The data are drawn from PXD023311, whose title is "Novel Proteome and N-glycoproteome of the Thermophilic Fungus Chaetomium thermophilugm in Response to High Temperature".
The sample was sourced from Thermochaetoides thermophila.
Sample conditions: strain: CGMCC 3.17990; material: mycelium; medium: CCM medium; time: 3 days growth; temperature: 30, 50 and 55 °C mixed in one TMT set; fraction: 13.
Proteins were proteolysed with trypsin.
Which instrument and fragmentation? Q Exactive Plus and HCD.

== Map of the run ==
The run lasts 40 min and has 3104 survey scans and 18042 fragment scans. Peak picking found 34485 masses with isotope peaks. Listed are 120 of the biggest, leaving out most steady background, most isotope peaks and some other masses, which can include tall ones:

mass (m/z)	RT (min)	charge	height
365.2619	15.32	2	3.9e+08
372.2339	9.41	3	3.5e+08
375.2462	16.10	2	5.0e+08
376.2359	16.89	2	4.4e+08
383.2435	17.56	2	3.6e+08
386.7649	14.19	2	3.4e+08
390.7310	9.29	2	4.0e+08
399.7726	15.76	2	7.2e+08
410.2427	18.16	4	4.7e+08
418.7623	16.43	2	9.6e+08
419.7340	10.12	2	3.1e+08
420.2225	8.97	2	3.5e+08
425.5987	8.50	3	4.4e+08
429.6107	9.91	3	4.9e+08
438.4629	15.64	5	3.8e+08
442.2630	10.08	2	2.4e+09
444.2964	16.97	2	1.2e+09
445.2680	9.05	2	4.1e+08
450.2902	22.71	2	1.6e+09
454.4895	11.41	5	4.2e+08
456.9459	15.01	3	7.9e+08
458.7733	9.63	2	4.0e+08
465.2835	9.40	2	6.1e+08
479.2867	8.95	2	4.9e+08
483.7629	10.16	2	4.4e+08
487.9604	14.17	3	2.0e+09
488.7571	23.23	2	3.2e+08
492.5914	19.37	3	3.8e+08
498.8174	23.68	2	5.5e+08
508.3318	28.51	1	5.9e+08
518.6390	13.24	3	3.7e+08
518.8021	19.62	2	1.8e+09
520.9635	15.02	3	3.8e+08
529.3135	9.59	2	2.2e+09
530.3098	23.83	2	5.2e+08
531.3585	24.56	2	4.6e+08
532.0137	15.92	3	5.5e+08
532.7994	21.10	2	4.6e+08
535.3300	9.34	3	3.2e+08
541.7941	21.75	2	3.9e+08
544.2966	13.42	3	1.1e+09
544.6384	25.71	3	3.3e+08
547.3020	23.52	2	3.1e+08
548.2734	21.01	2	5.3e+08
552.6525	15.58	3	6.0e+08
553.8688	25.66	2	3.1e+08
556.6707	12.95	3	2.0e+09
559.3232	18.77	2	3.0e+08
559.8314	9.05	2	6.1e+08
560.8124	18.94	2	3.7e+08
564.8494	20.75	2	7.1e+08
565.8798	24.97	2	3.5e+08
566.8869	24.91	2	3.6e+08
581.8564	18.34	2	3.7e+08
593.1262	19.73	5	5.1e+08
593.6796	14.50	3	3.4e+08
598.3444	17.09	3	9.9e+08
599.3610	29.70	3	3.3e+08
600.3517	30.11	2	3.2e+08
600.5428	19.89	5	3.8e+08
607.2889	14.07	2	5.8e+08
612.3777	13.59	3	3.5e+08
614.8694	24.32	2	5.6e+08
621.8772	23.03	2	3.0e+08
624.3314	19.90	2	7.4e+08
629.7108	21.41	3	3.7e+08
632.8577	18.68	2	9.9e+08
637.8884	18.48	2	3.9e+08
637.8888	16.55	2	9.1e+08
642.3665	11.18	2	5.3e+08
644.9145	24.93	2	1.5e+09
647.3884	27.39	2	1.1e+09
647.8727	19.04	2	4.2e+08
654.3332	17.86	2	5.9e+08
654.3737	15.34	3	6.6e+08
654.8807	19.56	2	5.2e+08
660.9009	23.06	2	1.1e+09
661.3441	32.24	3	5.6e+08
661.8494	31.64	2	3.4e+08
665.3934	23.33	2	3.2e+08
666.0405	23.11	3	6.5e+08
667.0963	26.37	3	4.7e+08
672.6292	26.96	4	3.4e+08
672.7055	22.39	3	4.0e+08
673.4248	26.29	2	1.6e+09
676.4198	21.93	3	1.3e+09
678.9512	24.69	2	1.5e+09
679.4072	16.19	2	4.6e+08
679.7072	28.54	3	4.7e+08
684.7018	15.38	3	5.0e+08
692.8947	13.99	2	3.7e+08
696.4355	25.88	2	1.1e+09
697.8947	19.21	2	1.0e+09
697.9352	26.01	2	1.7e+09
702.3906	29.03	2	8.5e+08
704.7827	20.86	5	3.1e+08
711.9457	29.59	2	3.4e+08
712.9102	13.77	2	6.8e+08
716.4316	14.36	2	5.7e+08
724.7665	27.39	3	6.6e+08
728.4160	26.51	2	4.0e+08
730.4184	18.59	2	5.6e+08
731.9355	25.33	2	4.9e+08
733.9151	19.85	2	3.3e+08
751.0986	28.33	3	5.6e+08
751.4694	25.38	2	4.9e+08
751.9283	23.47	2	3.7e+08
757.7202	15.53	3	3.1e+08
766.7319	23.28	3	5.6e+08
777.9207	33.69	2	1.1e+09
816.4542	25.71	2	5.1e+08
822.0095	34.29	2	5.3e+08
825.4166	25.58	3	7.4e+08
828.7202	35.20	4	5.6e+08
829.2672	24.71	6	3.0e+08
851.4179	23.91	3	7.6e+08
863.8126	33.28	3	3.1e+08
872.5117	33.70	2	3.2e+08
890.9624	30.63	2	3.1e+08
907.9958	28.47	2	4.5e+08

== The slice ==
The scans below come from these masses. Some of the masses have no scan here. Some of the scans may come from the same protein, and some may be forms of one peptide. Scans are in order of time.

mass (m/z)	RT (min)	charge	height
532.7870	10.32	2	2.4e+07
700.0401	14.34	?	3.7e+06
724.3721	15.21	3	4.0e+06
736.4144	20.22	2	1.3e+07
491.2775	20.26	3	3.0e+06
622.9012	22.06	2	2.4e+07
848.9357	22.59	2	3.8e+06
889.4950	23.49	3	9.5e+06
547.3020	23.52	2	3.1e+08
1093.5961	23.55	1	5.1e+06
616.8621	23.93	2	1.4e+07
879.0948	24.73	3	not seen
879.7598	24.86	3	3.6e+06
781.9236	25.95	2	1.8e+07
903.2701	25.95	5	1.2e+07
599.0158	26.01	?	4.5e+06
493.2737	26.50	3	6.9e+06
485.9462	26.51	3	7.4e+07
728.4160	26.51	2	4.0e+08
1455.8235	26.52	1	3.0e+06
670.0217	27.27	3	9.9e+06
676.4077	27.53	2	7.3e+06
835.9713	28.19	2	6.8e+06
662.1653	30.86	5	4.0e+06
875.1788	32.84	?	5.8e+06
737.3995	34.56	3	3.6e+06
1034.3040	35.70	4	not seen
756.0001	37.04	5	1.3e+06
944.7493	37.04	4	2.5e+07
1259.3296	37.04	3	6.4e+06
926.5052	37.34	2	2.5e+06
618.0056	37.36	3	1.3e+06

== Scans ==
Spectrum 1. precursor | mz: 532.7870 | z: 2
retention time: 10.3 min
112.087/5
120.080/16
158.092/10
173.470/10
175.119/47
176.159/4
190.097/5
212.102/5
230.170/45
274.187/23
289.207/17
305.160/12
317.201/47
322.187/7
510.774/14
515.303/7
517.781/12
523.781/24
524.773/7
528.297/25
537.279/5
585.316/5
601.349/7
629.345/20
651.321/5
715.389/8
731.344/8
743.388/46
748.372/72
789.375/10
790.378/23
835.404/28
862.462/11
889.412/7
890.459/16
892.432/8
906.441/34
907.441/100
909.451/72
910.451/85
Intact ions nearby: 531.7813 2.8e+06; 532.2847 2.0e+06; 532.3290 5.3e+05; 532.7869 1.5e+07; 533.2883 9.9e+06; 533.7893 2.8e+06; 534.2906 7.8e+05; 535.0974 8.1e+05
Assignments: 175.119 -> y1, 322.187 -> y2, 537.279 -> y4, 651.321 -> y5, 748.372 -> y6, 317.201 -> b1, 528.297 -> b3, 629.345 -> b4, 743.388 -> b5, 890.459 -> b6, 158.092 -> y1-NH3, 305.160 -> y2-NH3, 731.344 -> y6-NH3, 289.207 -> a1, 601.349 -> a4, 715.389 -> a5, 862.462 -> a6, 523.781 -> prec-H2O++, 212.102 -> internal PN, 112.087 -> Imm-R-NH3, 120.080 -> Imm-F, 230.170 -> intact tag
Call: [+229.1629]-SPNTNFR
Confidence in the match: near certain
Protein: Nucleoporin POM152 (POM152, G0SB44, Chaetomium thermophilum)

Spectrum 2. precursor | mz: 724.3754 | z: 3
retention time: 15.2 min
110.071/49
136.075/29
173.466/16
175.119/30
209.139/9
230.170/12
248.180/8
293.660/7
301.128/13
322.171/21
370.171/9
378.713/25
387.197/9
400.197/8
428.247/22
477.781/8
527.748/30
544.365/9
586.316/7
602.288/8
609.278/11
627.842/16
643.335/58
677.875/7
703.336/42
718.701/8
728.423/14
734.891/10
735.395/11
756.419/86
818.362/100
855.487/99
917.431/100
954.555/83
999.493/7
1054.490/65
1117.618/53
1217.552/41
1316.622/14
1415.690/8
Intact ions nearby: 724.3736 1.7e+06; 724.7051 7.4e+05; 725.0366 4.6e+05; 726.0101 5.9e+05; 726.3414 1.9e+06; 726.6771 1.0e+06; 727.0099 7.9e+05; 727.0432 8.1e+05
Assignments: 175.119 -> y1, 387.197 -> y3, 602.288 -> y5, 703.336 -> y6, 818.362 -> y7, 917.431 -> y8, 1054.490 -> y9, 527.748 -> y9++, 1217.552 -> y10, 609.278 -> y10++, 1316.622 -> y11, 1415.690 -> y12, 586.316 -> b3, 643.335 -> b4, 756.419 -> b5, 855.487 -> b6, 954.555 -> b7, 1117.618 -> b8, 627.842 -> b9++, 734.891 -> b11++, 370.171 -> y3-NH3, 728.423 -> a5, 718.701 -> prec-NH3+++, 301.128 -> internal YH, 400.197 -> internal VYH, 110.071 -> Imm-H, 136.075 -> Imm-Y, 230.170 -> intact tag, 735.395 -> b11++ iso1
Call: [+229.1629]-NNQGIVVYHVDTTNPDR
Confidence in the match: very likely
Protein: Cystathionine beta-lyase (CTHT_0034240, G0S655, Chaetomium thermophilum)

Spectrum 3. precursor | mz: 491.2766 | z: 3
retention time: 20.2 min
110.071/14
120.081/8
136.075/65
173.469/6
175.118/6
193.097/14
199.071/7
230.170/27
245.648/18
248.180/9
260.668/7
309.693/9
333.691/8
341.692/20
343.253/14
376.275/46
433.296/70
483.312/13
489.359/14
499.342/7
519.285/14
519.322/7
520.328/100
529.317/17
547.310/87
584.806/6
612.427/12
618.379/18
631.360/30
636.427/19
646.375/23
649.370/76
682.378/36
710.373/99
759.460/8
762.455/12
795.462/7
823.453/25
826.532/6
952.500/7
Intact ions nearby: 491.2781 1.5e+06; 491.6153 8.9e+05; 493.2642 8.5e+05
Assignments: 376.275 -> y1, 433.296 -> y2, 520.328 -> y3, 260.668 -> y3++, 649.370 -> y4, 762.455 -> y5, 343.253 -> b1, 547.310 -> b3, 710.373 -> b4, 823.453 -> b5, 952.500 -> b6, 631.360 -> y4-H2O, 483.312 -> b3-CH4SO, 646.375 -> b4-CH4SO, 759.460 -> b5-CH4SO, 682.378 -> a4, 795.462 -> a5, 136.075 -> Imm-Y, 230.170 -> intact tag
Call: [+229.1629]-IM[+15.9949]GYIESGK[+229.1629]
Confidence in the match: near certain
Protein: aldehyde dehydrogenase (NAD(+)) (CTHT_0006570, G0RYG1, Chaetomium thermophilum)

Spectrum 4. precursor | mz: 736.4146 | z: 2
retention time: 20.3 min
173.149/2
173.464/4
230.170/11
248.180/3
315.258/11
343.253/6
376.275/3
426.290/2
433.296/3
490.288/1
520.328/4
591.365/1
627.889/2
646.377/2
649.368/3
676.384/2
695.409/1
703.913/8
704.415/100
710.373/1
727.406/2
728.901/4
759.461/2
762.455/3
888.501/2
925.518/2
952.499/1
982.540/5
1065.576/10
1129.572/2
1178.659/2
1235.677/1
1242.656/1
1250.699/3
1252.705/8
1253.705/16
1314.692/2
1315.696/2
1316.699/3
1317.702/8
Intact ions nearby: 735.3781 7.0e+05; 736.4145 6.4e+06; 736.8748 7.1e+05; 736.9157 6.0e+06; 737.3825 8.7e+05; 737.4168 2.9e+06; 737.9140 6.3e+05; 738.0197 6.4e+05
Same neutral mass as scan 3, in a different charge state and at about the same time. The peaks in common include scan 3's b1, b4, b6, y1, y2, y3, y4 and y5.
Assignments: 376.275 -> y1, 433.296 -> y2, 520.328 -> y3, 649.368 -> y4, 762.455 -> y5, 925.518 -> y6, 982.540 -> y7, 1129.572 -> y8, 343.253 -> b1, 490.288 -> b2, 710.373 -> b4, 952.499 -> b6, 1065.576 -> y8-CH4SO, 426.290 -> b2-CH4SO, 646.377 -> b4-CH4SO, 759.461 -> b5-CH4SO, 888.501 -> b6-CH4SO, 315.258 -> a1, 704.415 -> prec-CH4SO++, 727.406 -> prec-H2O++, 230.170 -> intact tag
Call: [+229.1629]-IM[+15.9949]GYIESGK[+229.1629]
Confidence in the match: near certain
Protein: aldehyde dehydrogenase (NAD(+)) (CTHT_0006570, G0RYG1, Chaetomium thermophilum)

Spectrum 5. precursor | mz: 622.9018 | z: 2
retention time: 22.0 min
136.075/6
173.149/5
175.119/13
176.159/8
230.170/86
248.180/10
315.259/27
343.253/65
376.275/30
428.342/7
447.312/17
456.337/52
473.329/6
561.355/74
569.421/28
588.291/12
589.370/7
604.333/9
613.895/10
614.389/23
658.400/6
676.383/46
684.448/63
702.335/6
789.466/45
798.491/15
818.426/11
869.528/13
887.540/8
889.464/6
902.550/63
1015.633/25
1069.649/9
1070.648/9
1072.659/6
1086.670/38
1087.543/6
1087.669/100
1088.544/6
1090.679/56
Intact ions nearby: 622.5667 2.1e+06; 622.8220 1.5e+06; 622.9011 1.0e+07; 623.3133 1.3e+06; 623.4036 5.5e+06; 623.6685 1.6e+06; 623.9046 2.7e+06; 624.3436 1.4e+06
Assignments: 376.275 -> y1, 447.312 -> y2, 561.355 -> y3, 676.383 -> y4, 789.466 -> y5, 902.550 -> y6, 343.253 -> b1, 456.337 -> b2, 569.421 -> b3, 684.448 -> b4, 798.491 -> b5, 869.528 -> b6, 315.259 -> a1, 428.342 -> a2, 613.895 -> prec-H2O++, 614.389 -> prec-NH3++, 230.170 -> intact tag
Call: [+229.1629]-LLIDNAK[+229.1629]
Confidence in the match: near certain
Protein: Malic enzyme-like protein (CTHT_0062150, G0SE23, Chaetomium thermophilum)

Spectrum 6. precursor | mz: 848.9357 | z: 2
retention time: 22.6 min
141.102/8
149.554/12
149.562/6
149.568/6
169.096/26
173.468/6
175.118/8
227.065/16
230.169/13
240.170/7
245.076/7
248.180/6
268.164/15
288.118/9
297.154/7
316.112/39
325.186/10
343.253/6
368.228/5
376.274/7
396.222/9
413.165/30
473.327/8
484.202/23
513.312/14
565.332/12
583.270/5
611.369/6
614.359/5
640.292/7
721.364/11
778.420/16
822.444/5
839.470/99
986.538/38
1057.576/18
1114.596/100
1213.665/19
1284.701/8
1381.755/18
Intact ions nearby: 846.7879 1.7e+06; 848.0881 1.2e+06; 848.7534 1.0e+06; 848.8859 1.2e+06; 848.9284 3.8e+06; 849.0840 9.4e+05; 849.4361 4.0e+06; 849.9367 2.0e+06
Assignments: 175.118 -> y1, 513.312 -> y5, 614.359 -> y6, 839.470 -> y8, 986.538 -> y9, 1057.576 -> y10, 1114.596 -> y11, 1213.665 -> y12, 1284.701 -> y13, 1381.755 -> y14, 245.076 -> b2, 316.112 -> b3, 413.165 -> b4, 484.202 -> b5, 583.270 -> b6, 640.292 -> b7, 822.444 -> y8-NH3, 227.065 -> b2-H2O, 288.118 -> a3, 141.102 -> internal AP-CO, 169.096 -> internal AP, 268.164 -> internal PAV, 325.186 -> internal PAVG, 396.222 -> internal PAVGA
Call: [+42.0106]-SDAPAVGAFPQTPVAAR
Confidence in the match: near certain
Protein: Nucleoporin POM152 (POM152, G0SB44, Chaetomium thermophilum)

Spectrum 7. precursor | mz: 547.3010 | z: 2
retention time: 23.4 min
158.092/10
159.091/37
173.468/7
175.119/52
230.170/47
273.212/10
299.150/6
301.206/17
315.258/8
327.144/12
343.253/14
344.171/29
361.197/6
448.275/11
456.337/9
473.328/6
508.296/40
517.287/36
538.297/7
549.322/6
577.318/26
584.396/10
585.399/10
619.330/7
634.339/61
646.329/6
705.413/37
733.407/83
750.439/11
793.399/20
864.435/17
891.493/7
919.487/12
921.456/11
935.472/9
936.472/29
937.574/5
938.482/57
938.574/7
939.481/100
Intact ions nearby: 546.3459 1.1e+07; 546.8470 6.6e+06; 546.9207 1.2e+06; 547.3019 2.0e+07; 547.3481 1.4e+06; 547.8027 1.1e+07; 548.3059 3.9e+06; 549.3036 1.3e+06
Assignments: 175.119 -> y1, 361.197 -> y2, 517.287 -> y4, 646.329 -> y5, 793.399 -> y6, 301.206 -> b1, 448.275 -> b2, 577.318 -> b3, 634.339 -> b4, 733.407 -> b5, 919.487 -> b6, 158.092 -> y1-NH3, 344.171 -> y2-NH3, 273.212 -> a1, 549.322 -> a3, 705.413 -> a5, 891.493 -> a6, 538.297 -> prec-H2O++, 159.091 -> Imm-W, 230.170 -> intact tag
Call: [+229.1629]-AFEGVWR
Confidence in the match: near certain
Protein: aldehyde dehydrogenase (NAD(+)) (CTHT_0006570, G0RYG1, Chaetomium thermophilum)

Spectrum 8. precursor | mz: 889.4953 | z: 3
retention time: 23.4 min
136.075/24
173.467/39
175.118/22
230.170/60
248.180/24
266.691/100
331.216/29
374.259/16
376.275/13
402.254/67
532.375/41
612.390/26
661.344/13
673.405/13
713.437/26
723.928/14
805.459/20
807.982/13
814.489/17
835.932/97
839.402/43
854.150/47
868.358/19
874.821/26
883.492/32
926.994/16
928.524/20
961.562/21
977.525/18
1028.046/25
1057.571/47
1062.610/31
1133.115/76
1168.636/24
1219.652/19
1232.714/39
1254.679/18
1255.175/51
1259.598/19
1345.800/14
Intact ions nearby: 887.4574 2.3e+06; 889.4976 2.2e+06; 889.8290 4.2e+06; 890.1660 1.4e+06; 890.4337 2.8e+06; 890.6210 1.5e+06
Assignments: 175.118 -> y1, 532.375 -> y2, 266.691 -> y2++, 961.562 -> y6, 1062.610 -> y7, 1232.714 -> y9, 1345.800 -> y10, 673.405 -> y10++, 723.928 -> y11++, 805.459 -> y12++, 926.994 -> y15++, 977.525 -> y16++, 1028.046 -> y17++, 1133.115 -> y19++, 1168.636 -> y20++, 331.216 -> b1, 402.254 -> b2, 612.390 -> b4, 713.437 -> b5, 814.489 -> b6, 928.524 -> b8, 1057.571 -> b9, 374.259 -> a2, 883.492 -> prec-H2O+++, 136.075 -> Imm-Y, 230.170 -> intact tag
Call: [+229.1629]-TAPLTTGGEYTLGLTSVQDK[+229.1629]R
Confidence in the match: near certain
Protein: Nucleoporin POM152 (POM152, G0SB44, Chaetomium thermophilum)

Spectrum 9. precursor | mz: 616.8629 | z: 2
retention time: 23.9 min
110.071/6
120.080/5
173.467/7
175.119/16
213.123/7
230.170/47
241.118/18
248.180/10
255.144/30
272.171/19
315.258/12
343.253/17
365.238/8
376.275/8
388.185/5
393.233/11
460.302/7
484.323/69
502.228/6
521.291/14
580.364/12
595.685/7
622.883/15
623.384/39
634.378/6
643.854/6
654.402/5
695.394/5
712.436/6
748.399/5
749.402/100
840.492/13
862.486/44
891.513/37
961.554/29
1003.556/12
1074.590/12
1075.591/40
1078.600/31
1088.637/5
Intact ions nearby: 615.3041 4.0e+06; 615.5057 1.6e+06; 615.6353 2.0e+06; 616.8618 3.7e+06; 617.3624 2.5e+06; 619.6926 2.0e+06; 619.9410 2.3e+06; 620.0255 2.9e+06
Assignments: 175.119 -> y1, 272.171 -> y2, 484.323 -> y4, 712.436 -> y6, 840.492 -> y7, 393.233 -> b1, 521.291 -> b2, 634.378 -> b3, 749.402 -> b4, 862.486 -> b5, 961.554 -> b6, 255.144 -> y2-NH3, 365.238 -> a1, 230.170 -> intact tag
Call: [+229.1629]-YQLDLVPR
Confidence in the match: near certain
Protein: Nucleoporin POM152 (POM152, G0SB44, Chaetomium thermophilum)

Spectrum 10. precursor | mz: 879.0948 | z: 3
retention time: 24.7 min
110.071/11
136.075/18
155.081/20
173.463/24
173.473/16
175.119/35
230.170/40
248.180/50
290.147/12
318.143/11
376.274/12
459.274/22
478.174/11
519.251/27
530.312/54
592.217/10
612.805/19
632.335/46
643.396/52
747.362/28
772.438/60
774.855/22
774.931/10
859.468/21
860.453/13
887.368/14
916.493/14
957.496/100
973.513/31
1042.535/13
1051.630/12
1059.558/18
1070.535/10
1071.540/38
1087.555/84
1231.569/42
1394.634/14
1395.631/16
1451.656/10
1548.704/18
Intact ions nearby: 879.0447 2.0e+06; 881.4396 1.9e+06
Assignments: 175.119 -> y1, 290.147 -> y2, 519.251 -> y5, 632.335 -> y6, 747.362 -> y7, 860.453 -> y8, 957.496 -> y9, 1071.540 -> y10, 1231.569 -> y11, 1394.634 -> y12, 1451.656 -> y13, 1548.704 -> y14, 774.855 -> y14++, 459.274 -> b3, 530.312 -> b4, 643.396 -> b5, 772.438 -> b6, 859.468 -> b7, 916.493 -> b8, 973.513 -> b9, 1087.555 -> b10, 1070.535 -> b10-NH3, 1059.558 -> a10, 155.081 -> internal PG, 318.143 -> internal PGY, 478.174 -> internal PGYC[+57.0215], 592.217 -> internal PGYC[+57.0215]N, 136.075 -> Imm-Y, 230.170 -> intact tag, 1395.631 -> y12 iso1
Call: [+229.1629]-SAAALESGGNPGYC[+57.0215]NPLDLSAADR
Confidence in the match: near certain
Protein: Uncharacterized protein (CTHT_0041310, G0SA80, Chaetomium thermophilum)

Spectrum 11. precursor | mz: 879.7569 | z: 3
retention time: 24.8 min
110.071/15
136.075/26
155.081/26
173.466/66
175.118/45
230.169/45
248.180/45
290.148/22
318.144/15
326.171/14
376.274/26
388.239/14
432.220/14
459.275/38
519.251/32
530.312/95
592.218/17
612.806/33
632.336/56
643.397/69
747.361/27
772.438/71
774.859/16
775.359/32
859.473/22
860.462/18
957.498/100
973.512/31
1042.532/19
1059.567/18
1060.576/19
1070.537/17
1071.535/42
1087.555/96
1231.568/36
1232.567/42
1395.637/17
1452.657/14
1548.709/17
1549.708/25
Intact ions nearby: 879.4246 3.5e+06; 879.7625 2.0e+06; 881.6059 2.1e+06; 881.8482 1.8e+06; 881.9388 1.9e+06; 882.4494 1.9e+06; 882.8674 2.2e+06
Assignments: 175.118 -> y1, 290.148 -> y2, 432.220 -> y4, 519.251 -> y5, 632.336 -> y6, 747.361 -> y7, 957.498 -> y9, 1071.535 -> y10, 1231.568 -> y11, 1548.709 -> y14, 774.859 -> y14++, 388.239 -> b2, 459.275 -> b3, 530.312 -> b4, 643.397 -> b5, 772.438 -> b6, 859.473 -> b7, 973.512 -> b9, 1087.555 -> b10, 1070.537 -> b10-NH3, 1059.567 -> a10, 155.081 -> internal PG, 318.144 -> internal PGY, 326.171 -> internal PLD, 592.218 -> internal PGYC[+57.0215]N, 136.075 -> Imm-Y, 230.169 -> intact tag, 775.359 -> y14++ iso1, 1060.576 -> a10 iso1, 1232.567 -> y11 iso1, 1549.708 -> y14 iso1
Call: [+229.1629]-SAAALESGGNPGYC[+57.0215]NPLDLSAADR isolated at M+2
Confidence in the match: near certain
Protein: Uncharacterized protein (CTHT_0041310, G0SA80, Chaetomium thermophilum)

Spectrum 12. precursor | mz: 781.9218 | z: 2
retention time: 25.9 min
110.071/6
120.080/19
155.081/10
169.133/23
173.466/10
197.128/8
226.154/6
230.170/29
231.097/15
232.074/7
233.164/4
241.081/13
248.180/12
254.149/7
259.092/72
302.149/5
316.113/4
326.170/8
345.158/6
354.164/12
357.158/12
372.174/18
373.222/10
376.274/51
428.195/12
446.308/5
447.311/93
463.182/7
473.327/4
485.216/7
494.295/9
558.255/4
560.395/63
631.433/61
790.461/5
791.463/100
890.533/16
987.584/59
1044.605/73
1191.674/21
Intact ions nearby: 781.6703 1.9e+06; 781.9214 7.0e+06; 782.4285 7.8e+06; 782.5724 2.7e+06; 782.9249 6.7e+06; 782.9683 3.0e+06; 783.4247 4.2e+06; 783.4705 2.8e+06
Assignments: 376.274 -> y1, 447.311 -> y2, 560.395 -> y3, 631.433 -> y4, 791.463 -> y5, 890.533 -> y6, 987.584 -> y7, 494.295 -> y7++, 1044.605 -> y8, 1191.674 -> y9, 259.092 -> b2, 372.174 -> b3, 241.081 -> b2-H2O, 354.164 -> b3-H2O, 558.255 -> b5-H2O, 231.097 -> a2, 155.081 -> internal GP, 169.133 -> internal PV-CO, 197.128 -> internal PV, 232.074 -> internal C[+57.0215]A, 254.149 -> internal GPV, 302.149 -> internal FGP, 345.158 -> internal C[+57.0215]AI, 357.158 -> internal PVC[+57.0215], 428.195 -> internal PVC[+57.0215]A, 120.080 -> Imm-F, 230.170 -> intact tag
Call: EEIFGPVC[+57.0215]AIAK[+229.1629]
Confidence in the match: near certain
Protein: aldehyde dehydrogenase (NAD(+)) (CTHT_0006570, G0RYG1, Chaetomium thermophilum)

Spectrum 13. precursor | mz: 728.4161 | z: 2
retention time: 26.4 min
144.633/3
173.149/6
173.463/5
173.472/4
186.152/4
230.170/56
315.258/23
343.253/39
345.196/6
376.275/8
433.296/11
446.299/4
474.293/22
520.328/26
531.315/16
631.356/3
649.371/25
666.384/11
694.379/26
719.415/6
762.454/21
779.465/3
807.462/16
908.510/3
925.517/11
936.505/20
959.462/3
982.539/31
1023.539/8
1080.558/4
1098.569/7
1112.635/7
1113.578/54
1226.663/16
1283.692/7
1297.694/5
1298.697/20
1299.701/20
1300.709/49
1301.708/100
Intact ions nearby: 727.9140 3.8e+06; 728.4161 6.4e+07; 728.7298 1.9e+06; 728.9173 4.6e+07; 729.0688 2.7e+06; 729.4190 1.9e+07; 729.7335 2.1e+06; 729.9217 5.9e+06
Against scan 3, this peptide measures about 15.99 Da lighter. Recurring here: scan 3's b1, y1, y2, y3, y4 and y5. Moved by the same mass: that scan's b3 to 531.315, b4 to 694.379, b5 to 807.462, b6 to 936.505.
Assignments: 376.275 -> y1, 433.296 -> y2, 520.328 -> y3, 649.371 -> y4, 762.454 -> y5, 925.517 -> y6, 982.539 -> y7, 1113.578 -> y8, 343.253 -> b1, 474.293 -> b2, 531.315 -> b3, 694.379 -> b4, 807.462 -> b5, 936.505 -> b6, 1023.539 -> b7, 1080.558 -> b8, 631.356 -> y4-H2O, 315.258 -> a1, 446.299 -> a2, 666.384 -> a4, 779.465 -> a5, 908.510 -> a6, 719.415 -> prec-H2O++, 230.170 -> intact tag
Call: [+229.1629]-IMGYIESGK[+229.1629]
Confidence in the match: near certain
Protein: aldehyde dehydrogenase (NAD(+)) (CTHT_0006570, G0RYG1, Chaetomium thermophilum)

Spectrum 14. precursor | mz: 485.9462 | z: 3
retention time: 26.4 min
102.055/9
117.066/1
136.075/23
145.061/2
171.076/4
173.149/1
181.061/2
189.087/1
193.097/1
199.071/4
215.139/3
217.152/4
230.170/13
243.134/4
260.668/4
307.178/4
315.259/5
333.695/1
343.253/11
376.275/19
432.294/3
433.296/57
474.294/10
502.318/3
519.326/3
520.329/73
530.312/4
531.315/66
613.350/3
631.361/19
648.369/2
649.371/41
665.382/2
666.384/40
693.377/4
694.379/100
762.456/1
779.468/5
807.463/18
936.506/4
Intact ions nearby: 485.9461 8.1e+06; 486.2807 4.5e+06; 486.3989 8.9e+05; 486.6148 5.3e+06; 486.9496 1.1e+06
Same neutral mass as scan 13, in a different charge state and at about the same time. Recurring here: scan 13's b4, b5, b6, y1, y2, y3, y4 and y5.
Assignments: 376.275 -> y1, 433.296 -> y2, 217.152 -> y2++, 520.329 -> y3, 260.668 -> y3++, 649.371 -> y4, 762.456 -> y5, 343.253 -> b1, 474.294 -> b2, 531.315 -> b3, 694.379 -> b4, 807.463 -> b5, 936.506 -> b6, 502.318 -> y3-H2O, 631.361 -> y4-H2O, 315.259 -> a1, 666.384 -> a4, 779.468 -> a5, 117.066 -> internal SG-CO, 145.061 -> internal SG, 215.139 -> internal IE-CO, 243.134 -> internal IE, 102.055 -> Imm-E, 136.075 -> Imm-Y, 230.170 -> intact tag
Call: [+229.1629]-IMGYIESGK[+229.1629]
Confidence in the match: near certain
Protein: aldehyde dehydrogenase (NAD(+)) (CTHT_0006570, G0RYG1, Chaetomium thermophilum)

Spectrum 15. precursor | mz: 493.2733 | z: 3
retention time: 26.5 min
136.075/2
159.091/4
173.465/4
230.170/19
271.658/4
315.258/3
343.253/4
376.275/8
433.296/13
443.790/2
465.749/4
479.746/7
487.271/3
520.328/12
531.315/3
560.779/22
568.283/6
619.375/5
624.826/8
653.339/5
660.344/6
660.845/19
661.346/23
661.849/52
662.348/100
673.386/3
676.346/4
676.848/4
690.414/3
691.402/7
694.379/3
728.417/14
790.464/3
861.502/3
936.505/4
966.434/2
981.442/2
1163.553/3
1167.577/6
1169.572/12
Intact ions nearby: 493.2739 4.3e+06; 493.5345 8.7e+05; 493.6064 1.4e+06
Against scan 13, this peptide measures about 21.98 Da heavier. Recurring here: scan 13's b1, b3, b4, y1, y2 and y3.
Assignments: 376.275 -> y1, 433.296 -> y2, 520.328 -> y3, 568.283 -> y8++, 343.253 -> b1, 531.315 -> b3, 694.379 -> b4, 653.339 -> y4-H2O, 315.258 -> a1, 487.271 -> prec-H2O+++, 136.075 -> Imm-Y, 230.170 -> intact tag
Call: [+229.1629]-IMGYIESGK[+229.1629] plus a sodium ion in place of a proton (+21.982 Da), site not determined
Confidence in the match: very likely
Protein: aldehyde dehydrogenase (NAD(+)) (CTHT_0006570, G0RYG1, Chaetomium thermophilum)

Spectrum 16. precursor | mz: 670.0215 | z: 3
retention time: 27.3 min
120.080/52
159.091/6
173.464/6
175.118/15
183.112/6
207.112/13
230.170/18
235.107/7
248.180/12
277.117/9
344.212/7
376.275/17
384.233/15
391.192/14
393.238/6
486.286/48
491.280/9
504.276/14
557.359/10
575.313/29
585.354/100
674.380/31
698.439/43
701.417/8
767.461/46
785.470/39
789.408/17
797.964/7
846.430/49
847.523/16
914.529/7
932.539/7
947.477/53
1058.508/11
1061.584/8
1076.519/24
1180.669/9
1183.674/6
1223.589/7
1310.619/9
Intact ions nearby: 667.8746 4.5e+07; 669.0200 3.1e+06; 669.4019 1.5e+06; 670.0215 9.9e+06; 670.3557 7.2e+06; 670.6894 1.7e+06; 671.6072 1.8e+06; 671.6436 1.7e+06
Assignments: 175.118 -> y1, 391.192 -> y3, 504.276 -> y4, 575.313 -> y5, 674.380 -> y6, 789.408 -> y7, 846.430 -> y8, 947.477 -> y9, 1076.519 -> y10, 1223.589 -> y11, 1310.619 -> y12, 486.286 -> b4, 585.354 -> b5, 698.439 -> b6, 785.470 -> b7, 932.539 -> b8, 1061.584 -> b9, 1058.508 -> y10-H2O, 767.461 -> b7-H2O, 914.529 -> b8-H2O, 557.359 -> a5, 207.112 -> internal SF-CO, 235.107 -> internal SF, 277.117 -> internal FE, 120.080 -> Imm-F, 230.170 -> intact tag
Call: [+229.1629]-GAGAVLSFETGDVALSER
Confidence in the match: near certain
Protein: Cystathionine beta-lyase (CTHT_0034240, G0S655, Chaetomium thermophilum)

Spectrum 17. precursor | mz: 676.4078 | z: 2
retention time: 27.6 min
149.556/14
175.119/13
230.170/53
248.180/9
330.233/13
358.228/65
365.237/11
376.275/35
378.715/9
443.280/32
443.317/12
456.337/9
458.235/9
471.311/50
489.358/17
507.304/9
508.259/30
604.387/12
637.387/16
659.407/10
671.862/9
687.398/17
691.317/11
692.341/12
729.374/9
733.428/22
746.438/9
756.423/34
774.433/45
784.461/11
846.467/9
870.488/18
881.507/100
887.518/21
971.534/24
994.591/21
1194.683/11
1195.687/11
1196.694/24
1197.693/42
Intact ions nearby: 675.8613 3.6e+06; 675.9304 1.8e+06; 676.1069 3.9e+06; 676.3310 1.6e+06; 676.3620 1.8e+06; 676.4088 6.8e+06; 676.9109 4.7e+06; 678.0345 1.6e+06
Assignments: 376.275 -> y1, 637.387 -> y4, 784.461 -> y5, 881.507 -> y6, 994.591 -> y7, 358.228 -> b1, 471.311 -> b2, 330.233 -> a1, 443.317 -> a2, 230.170 -> intact tag
Call: [+229.1629]-QLPFGGFK[+229.1629]
Confidence in the match: near certain
Protein: aldehyde dehydrogenase (NAD(+)) (CTHT_0006570, G0RYG1, Chaetomium thermophilum)

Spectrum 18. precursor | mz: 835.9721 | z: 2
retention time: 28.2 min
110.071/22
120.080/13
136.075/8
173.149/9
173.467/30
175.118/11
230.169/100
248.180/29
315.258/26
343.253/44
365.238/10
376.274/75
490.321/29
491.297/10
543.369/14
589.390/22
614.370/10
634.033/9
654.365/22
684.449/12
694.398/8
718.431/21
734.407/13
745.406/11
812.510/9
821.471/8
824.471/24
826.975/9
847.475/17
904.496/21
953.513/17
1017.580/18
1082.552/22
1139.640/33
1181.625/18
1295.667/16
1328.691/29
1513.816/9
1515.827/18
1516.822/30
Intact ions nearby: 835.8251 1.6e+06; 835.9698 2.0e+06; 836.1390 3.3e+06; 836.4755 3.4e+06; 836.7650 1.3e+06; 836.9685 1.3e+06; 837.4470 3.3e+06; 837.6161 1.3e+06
Assignments: 376.274 -> y1, 491.297 -> y2, 654.365 -> y3, 824.471 -> y5, 953.513 -> y6, 1082.552 -> y7, 1181.625 -> y8, 1328.691 -> y9, 343.253 -> b1, 490.321 -> b2, 589.390 -> b3, 718.431 -> b4, 847.475 -> b5, 904.496 -> b6, 1017.580 -> b7, 1295.667 -> b9, 315.258 -> a1, 120.080 -> Imm-F, 136.075 -> Imm-Y, 230.169 -> intact tag
Call: [+229.1629]-IFVQ[+0.9840]EGIYDK[+229.1629]
Confidence in the match: near certain
Protein: aldehyde dehydrogenase (NAD(+)) (CTHT_0006570, G0RYG1, Chaetomium thermophilum)

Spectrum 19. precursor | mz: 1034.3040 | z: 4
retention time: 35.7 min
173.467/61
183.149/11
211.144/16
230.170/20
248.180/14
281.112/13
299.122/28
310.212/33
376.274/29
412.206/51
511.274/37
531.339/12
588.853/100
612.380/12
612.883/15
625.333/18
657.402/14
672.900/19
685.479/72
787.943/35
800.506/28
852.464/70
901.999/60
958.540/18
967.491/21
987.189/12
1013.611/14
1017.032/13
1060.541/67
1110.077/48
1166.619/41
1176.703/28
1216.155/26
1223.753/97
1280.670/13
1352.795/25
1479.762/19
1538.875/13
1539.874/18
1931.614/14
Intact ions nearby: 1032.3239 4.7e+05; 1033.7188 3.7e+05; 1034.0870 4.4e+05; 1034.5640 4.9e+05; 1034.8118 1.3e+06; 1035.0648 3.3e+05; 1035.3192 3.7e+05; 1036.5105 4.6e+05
Assignments: 657.402 -> y7, 967.491 -> y16++, 1017.032 -> y17++, 1060.541 -> y18++, 1110.077 -> y19++, 1166.619 -> y20++, 1216.155 -> y21++, 1280.670 -> y22++, 1479.762 -> y26++, 531.339 -> b5++, 1176.703 -> b6, 588.853 -> b6++, 672.900 -> b8++, 787.943 -> b10++, 852.464 -> b11++, 901.999 -> b12++, 958.540 -> b13++, 230.170 -> intact tag
Call: [+229.1629]-K[+229.1629]FEVVN[+0.9840]PATEEVIVSVC[+57.0215]EATEK[+229.1629]DVDVAVAAAR
Confidence in the match: very likely
Protein: aldehyde dehydrogenase (NAD(+)) (CTHT_0006570, G0RYG1, Chaetomium thermophilum)

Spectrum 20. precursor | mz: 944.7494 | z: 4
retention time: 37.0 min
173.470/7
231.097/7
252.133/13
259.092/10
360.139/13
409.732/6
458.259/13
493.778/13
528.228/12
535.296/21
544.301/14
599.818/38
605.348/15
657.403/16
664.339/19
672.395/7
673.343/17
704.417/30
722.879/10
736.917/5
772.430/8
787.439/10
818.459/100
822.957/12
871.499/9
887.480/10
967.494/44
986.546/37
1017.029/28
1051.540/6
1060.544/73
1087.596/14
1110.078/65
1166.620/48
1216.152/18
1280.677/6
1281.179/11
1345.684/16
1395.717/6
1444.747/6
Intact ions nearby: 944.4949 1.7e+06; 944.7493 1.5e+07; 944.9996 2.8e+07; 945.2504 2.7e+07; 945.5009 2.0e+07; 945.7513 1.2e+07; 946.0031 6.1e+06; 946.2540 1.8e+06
Against scan 19, this peptide measures about 358.22 Da lighter. Shared peaks include scan 19's y7, y16++, y17++, y18++, y19++, y20++, y21++ and y22++.
Assignments: 657.403 -> y7, 772.430 -> y8, 871.499 -> y9, 672.395 -> y11++, 736.917 -> y12++, 787.439 -> y13++, 822.957 -> y14++, 887.480 -> y15++, 967.494 -> y16++, 1017.029 -> y17++, 1060.544 -> y18++, 1110.078 -> y19++, 1166.620 -> y20++, 1216.152 -> y21++, 1280.677 -> y22++, 605.348 -> b3, 704.417 -> b4, 818.459 -> b5, 986.546 -> b7, 1087.596 -> b8, 1345.684 -> b10, 1444.747 -> b11, 1051.540 -> y18-H2O++, 231.097 -> internal TE, 259.092 -> internal EE, 360.139 -> internal TEE, 528.228 -> internal PATEE, 1281.179 -> y22++ iso1
Call: [+229.1629]-FEVVNPATEEVIVSVC[+57.0215]EATEK[+229.1629]DVDVAVAAAR
Confidence in the match: near certain
Protein: aldehyde dehydrogenase (NAD(+)) (CTHT_0006570, G0RYG1, Chaetomium thermophilum)

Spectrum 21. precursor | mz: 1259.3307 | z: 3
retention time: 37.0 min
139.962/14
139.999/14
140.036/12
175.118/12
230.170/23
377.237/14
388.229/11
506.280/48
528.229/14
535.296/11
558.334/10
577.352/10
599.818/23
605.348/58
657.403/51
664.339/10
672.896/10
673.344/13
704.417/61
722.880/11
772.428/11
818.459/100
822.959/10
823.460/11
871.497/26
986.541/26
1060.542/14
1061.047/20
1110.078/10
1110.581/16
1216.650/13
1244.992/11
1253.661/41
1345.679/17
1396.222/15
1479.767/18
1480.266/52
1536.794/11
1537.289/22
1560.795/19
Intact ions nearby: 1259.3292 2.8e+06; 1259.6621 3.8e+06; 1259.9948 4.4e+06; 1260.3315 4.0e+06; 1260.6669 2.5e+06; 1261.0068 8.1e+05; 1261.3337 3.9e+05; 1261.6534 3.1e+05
The same neutral mass as scan 20, in a different charge state and at about the same time. Shared peaks include scan 20's b7, b10, y7, y8, y9, y14++, y18++ and y19++.
Assignments: 175.118 -> y1, 388.229 -> y4, 558.334 -> y6, 657.403 -> y7, 772.428 -> y8, 871.497 -> y9, 822.959 -> y14++, 1060.542 -> y18++, 1110.078 -> y19++, 1479.767 -> y26++, 1536.794 -> y27++, 377.237 -> b1, 506.280 -> b2, 605.348 -> b3, 704.417 -> b4, 818.459 -> b5, 986.541 -> b7, 1345.679 -> b10, 577.352 -> a3, 1253.661 -> prec-NH3+++, 528.229 -> internal PATEE, 230.170 -> intact tag, 823.460 -> y14++ iso1, 1061.047 -> y18++ iso1, 1110.581 -> y19++ iso1, 1480.266 -> y26++ iso1, 1537.289 -> y27++ iso1
Call: [+229.1629]-FEVVNPATEEVIVSVC[+57.0215]EATEK[+229.1629]DVDVAVAAAR
Confidence in the match: near certain
Protein: aldehyde dehydrogenase (NAD(+)) (CTHT_0006570, G0RYG1, Chaetomium thermophilum)

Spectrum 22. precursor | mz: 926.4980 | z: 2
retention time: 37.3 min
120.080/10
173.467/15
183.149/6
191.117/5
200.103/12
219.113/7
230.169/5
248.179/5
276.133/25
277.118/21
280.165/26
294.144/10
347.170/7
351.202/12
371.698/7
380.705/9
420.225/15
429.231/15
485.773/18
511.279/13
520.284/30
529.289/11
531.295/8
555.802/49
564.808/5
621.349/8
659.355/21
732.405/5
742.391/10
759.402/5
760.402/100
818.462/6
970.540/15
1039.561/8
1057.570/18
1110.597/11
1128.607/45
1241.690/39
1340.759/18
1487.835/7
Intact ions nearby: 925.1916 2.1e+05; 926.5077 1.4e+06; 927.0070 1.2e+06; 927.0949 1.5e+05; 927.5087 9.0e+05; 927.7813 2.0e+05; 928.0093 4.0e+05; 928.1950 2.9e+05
Assignments: 294.144 -> y2, 531.295 -> b3, 659.355 -> b4, 760.402 -> b5, 970.540 -> b7, 1057.570 -> b8, 1128.607 -> b9, 1241.690 -> b10, 1340.759 -> b11, 1487.835 -> b12, 276.133 -> y2-H2O, 277.118 -> y2-NH3, 347.170 -> y3-H2O, 742.391 -> b5-H2O, 1039.561 -> b8-H2O, 1110.597 -> b9-H2O, 732.405 -> a5, 191.117 -> internal FA-CO, 200.103 -> internal AQ, 219.113 -> internal FA, 120.080 -> Imm-F, 230.169 -> intact tag
Call: [+229.1629]-TAEQTPLSALVFAQF
Confidence in the match: very likely
Protein: aldehyde dehydrogenase (NAD(+)) (CTHT_0006570, G0RYG1, Chaetomium thermophilum)

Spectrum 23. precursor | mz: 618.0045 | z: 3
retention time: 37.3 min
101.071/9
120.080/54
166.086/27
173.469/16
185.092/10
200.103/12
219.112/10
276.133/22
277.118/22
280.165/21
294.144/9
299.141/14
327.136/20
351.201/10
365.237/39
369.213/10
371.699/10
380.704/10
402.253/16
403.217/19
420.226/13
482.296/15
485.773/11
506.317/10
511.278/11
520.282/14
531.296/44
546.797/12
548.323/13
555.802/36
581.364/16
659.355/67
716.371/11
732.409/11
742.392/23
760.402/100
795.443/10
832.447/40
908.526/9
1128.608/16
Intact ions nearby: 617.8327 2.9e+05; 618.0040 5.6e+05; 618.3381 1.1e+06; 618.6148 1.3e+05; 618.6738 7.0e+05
Same neutral mass as scan 22, in a different charge state and at about the same time. Shared peaks include that scan's b3, b4, b5, b9 and y2.
Assignments: 166.086 -> y1, 294.144 -> y2, 795.443 -> y7, 402.253 -> b2, 531.296 -> b3, 659.355 -> b4, 760.402 -> b5, 1128.608 -> b9, 276.133 -> y2-H2O, 277.118 -> y2-NH3, 742.392 -> b5-H2O, 732.409 -> a5, 200.103 -> internal AQ, 219.112 -> internal FA, 369.213 -> internal PLSA, 482.296 -> internal PLSAL, 581.364 -> internal PLSALV, 101.071 -> Imm-Q, 120.080 -> Imm-F
Call: [+229.1629]-TAEQTPLSALVFAQF
Confidence in the match: near certain
Protein: aldehyde dehydrogenase (NAD(+)) (CTHT_0006570, G0RYG1, Chaetomium thermophilum)

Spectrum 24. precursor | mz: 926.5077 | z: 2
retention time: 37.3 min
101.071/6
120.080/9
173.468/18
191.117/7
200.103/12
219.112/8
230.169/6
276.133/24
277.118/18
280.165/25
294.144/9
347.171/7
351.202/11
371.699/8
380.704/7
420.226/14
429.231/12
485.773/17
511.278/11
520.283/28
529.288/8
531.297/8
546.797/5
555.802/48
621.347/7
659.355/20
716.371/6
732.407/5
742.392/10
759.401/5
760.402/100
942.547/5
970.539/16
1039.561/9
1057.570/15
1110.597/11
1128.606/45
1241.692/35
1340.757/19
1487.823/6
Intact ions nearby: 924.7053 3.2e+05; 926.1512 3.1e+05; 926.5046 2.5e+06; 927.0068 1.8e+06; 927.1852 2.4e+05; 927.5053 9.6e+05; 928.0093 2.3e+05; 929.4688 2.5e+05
The same neutral mass as scan 23, at another charge and at about the same time. Shared peaks include scan 23's b3, b4, b5, b9 and y2.
Assignments: 294.144 -> y2, 531.297 -> b3, 659.355 -> b4, 760.402 -> b5, 970.539 -> b7, 1057.570 -> b8, 1128.606 -> b9, 1241.692 -> b10, 1340.757 -> b11, 1487.823 -> b12, 276.133 -> y2-H2O, 277.118 -> y2-NH3, 347.171 -> y3-H2O, 742.392 -> b5-H2O, 1039.561 -> b8-H2O, 1110.597 -> b9-H2O, 732.407 -> a5, 942.547 -> a7, 191.117 -> internal FA-CO, 200.103 -> internal AQ, 219.112 -> internal FA, 101.071 -> Imm-Q, 120.080 -> Imm-F, 230.169 -> intact tag
Call: [+229.1629]-TAEQTPLSALVFAQF
Confidence in the match: near certain
Protein: aldehyde dehydrogenase (NAD(+)) (CTHT_0006570, G0RYG1, Chaetomium thermophilum)

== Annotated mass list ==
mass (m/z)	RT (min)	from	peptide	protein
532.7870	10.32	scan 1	[+229.1629]-SPNTNFR	POM152
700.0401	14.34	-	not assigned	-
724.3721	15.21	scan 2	[+229.1629]-NNQGIVVYHVDTTNPDR	Cystathionine beta-lyase (G0S655)
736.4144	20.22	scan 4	[+229.1629]-IM[+15.9949]GYIESGK[+229.1629]	aldehyde dehydrogenase (NAD(+)) (G0RYG1)
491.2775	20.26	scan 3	[+229.1629]-IM[+15.9949]GYIESGK[+229.1629]	aldehyde dehydrogenase (NAD(+)) (G0RYG1)
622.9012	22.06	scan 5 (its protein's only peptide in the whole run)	[+229.1629]-LLIDNAK[+229.1629]	Malic enzyme-like protein (G0SE23) (rests on one peptide)
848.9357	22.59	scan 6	[+42.0106]-SDAPAVGAFPQTPVAAR	POM152
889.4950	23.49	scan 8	[+229.1629]-TAPLTTGGEYTLGLTSVQDK[+229.1629]R	POM152
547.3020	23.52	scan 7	[+229.1629]-AFEGVWR	aldehyde dehydrogenase (NAD(+)) (G0RYG1)
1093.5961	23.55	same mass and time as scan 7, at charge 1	[+229.1629]-AFEGVWR	aldehyde dehydrogenase (NAD(+)) (G0RYG1)
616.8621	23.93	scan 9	[+229.1629]-YQLDLVPR	POM152
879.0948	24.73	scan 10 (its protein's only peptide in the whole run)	[+229.1629]-SAAALESGGNPGYC[+57.0215]NPLDLSAADR	Uncharacterized protein (G0SA80) (rests on one peptide)
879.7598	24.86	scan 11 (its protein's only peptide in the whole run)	[+229.1629]-SAAALESGGNPGYC[+57.0215]NPLDLSAADR isolated at M+2	Uncharacterized protein (G0SA80) (rests on one peptide)
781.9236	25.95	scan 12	EEIFGPVC[+57.0215]AIAK[+229.1629]	aldehyde dehydrogenase (NAD(+)) (G0RYG1)
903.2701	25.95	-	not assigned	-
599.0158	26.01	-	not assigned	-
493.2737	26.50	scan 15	[+229.1629]-IMGYIESGK[+229.1629] + a sodium ion in place of a proton (+21.982 Da) (site open)	aldehyde dehydrogenase (NAD(+)) (G0RYG1)
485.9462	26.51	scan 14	[+229.1629]-IMGYIESGK[+229.1629]	aldehyde dehydrogenase (NAD(+)) (G0RYG1)
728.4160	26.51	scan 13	[+229.1629]-IMGYIESGK[+229.1629]	aldehyde dehydrogenase (NAD(+)) (G0RYG1)
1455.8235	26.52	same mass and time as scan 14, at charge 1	[+229.1629]-IMGYIESGK[+229.1629]	aldehyde dehydrogenase (NAD(+)) (G0RYG1)
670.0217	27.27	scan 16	[+229.1629]-GAGAVLSFETGDVALSER	Cystathionine beta-lyase (G0S655)
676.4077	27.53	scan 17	[+229.1629]-QLPFGGFK[+229.1629]	aldehyde dehydrogenase (NAD(+)) (G0RYG1)
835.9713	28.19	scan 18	[+229.1629]-IFVQ[+0.9840]EGIYDK[+229.1629]	aldehyde dehydrogenase (NAD(+)) (G0RYG1)
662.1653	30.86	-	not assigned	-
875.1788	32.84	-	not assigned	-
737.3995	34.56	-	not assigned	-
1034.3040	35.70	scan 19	[+229.1629]-K[+229.1629]FEVVN[+0.9840]PATEEVIVSVC[+57.0215]EATEK[+229.1629]DVDVAVAAAR	aldehyde dehydrogenase (NAD(+)) (G0RYG1)
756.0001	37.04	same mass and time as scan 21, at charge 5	[+229.1629]-FEVVNPATEEVIVSVC[+57.0215]EATEK[+229.1629]DVDVAVAAAR	aldehyde dehydrogenase (NAD(+)) (G0RYG1)
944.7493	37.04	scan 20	[+229.1629]-FEVVNPATEEVIVSVC[+57.0215]EATEK[+229.1629]DVDVAVAAAR	aldehyde dehydrogenase (NAD(+)) (G0RYG1)
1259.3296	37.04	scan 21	[+229.1629]-FEVVNPATEEVIVSVC[+57.0215]EATEK[+229.1629]DVDVAVAAAR	aldehyde dehydrogenase (NAD(+)) (G0RYG1)
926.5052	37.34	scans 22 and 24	[+229.1629]-TAEQTPLSALVFAQF	aldehyde dehydrogenase (NAD(+)) (G0RYG1)
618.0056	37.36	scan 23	[+229.1629]-TAEQTPLSALVFAQF	aldehyde dehydrogenase (NAD(+)) (G0RYG1)

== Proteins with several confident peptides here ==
- Scans 1, 6, 8 and 9: 4 peptides of Nucleoporin POM152 (POM152, G0SB44, Chaetomium thermophilum). These scans cover residues 2-18, 618-625, 722-742 and 1122-1128 of its 1270 residues.
- Scans 2 and 16: 2 peptides of Cystathionine beta-lyase (CTHT_0034240, G0S655, Chaetomium thermophilum). These scans cover residues 150-166 and 332-349 of its 433 residues.
- Scans 3, 4, 7, 12, 13, 14, 15, 17, 18, 19, 20, 21, 22, 23 and 24: 8 peptides of aldehyde dehydrogenase (NAD(+)) (CTHT_0006570, G0RYG1, Chaetomium thermophilum). These scans cover residues 129-160, 162-168, 283-297, 398-407, 443-451, 488-499 and 552-559 of its 590 residues.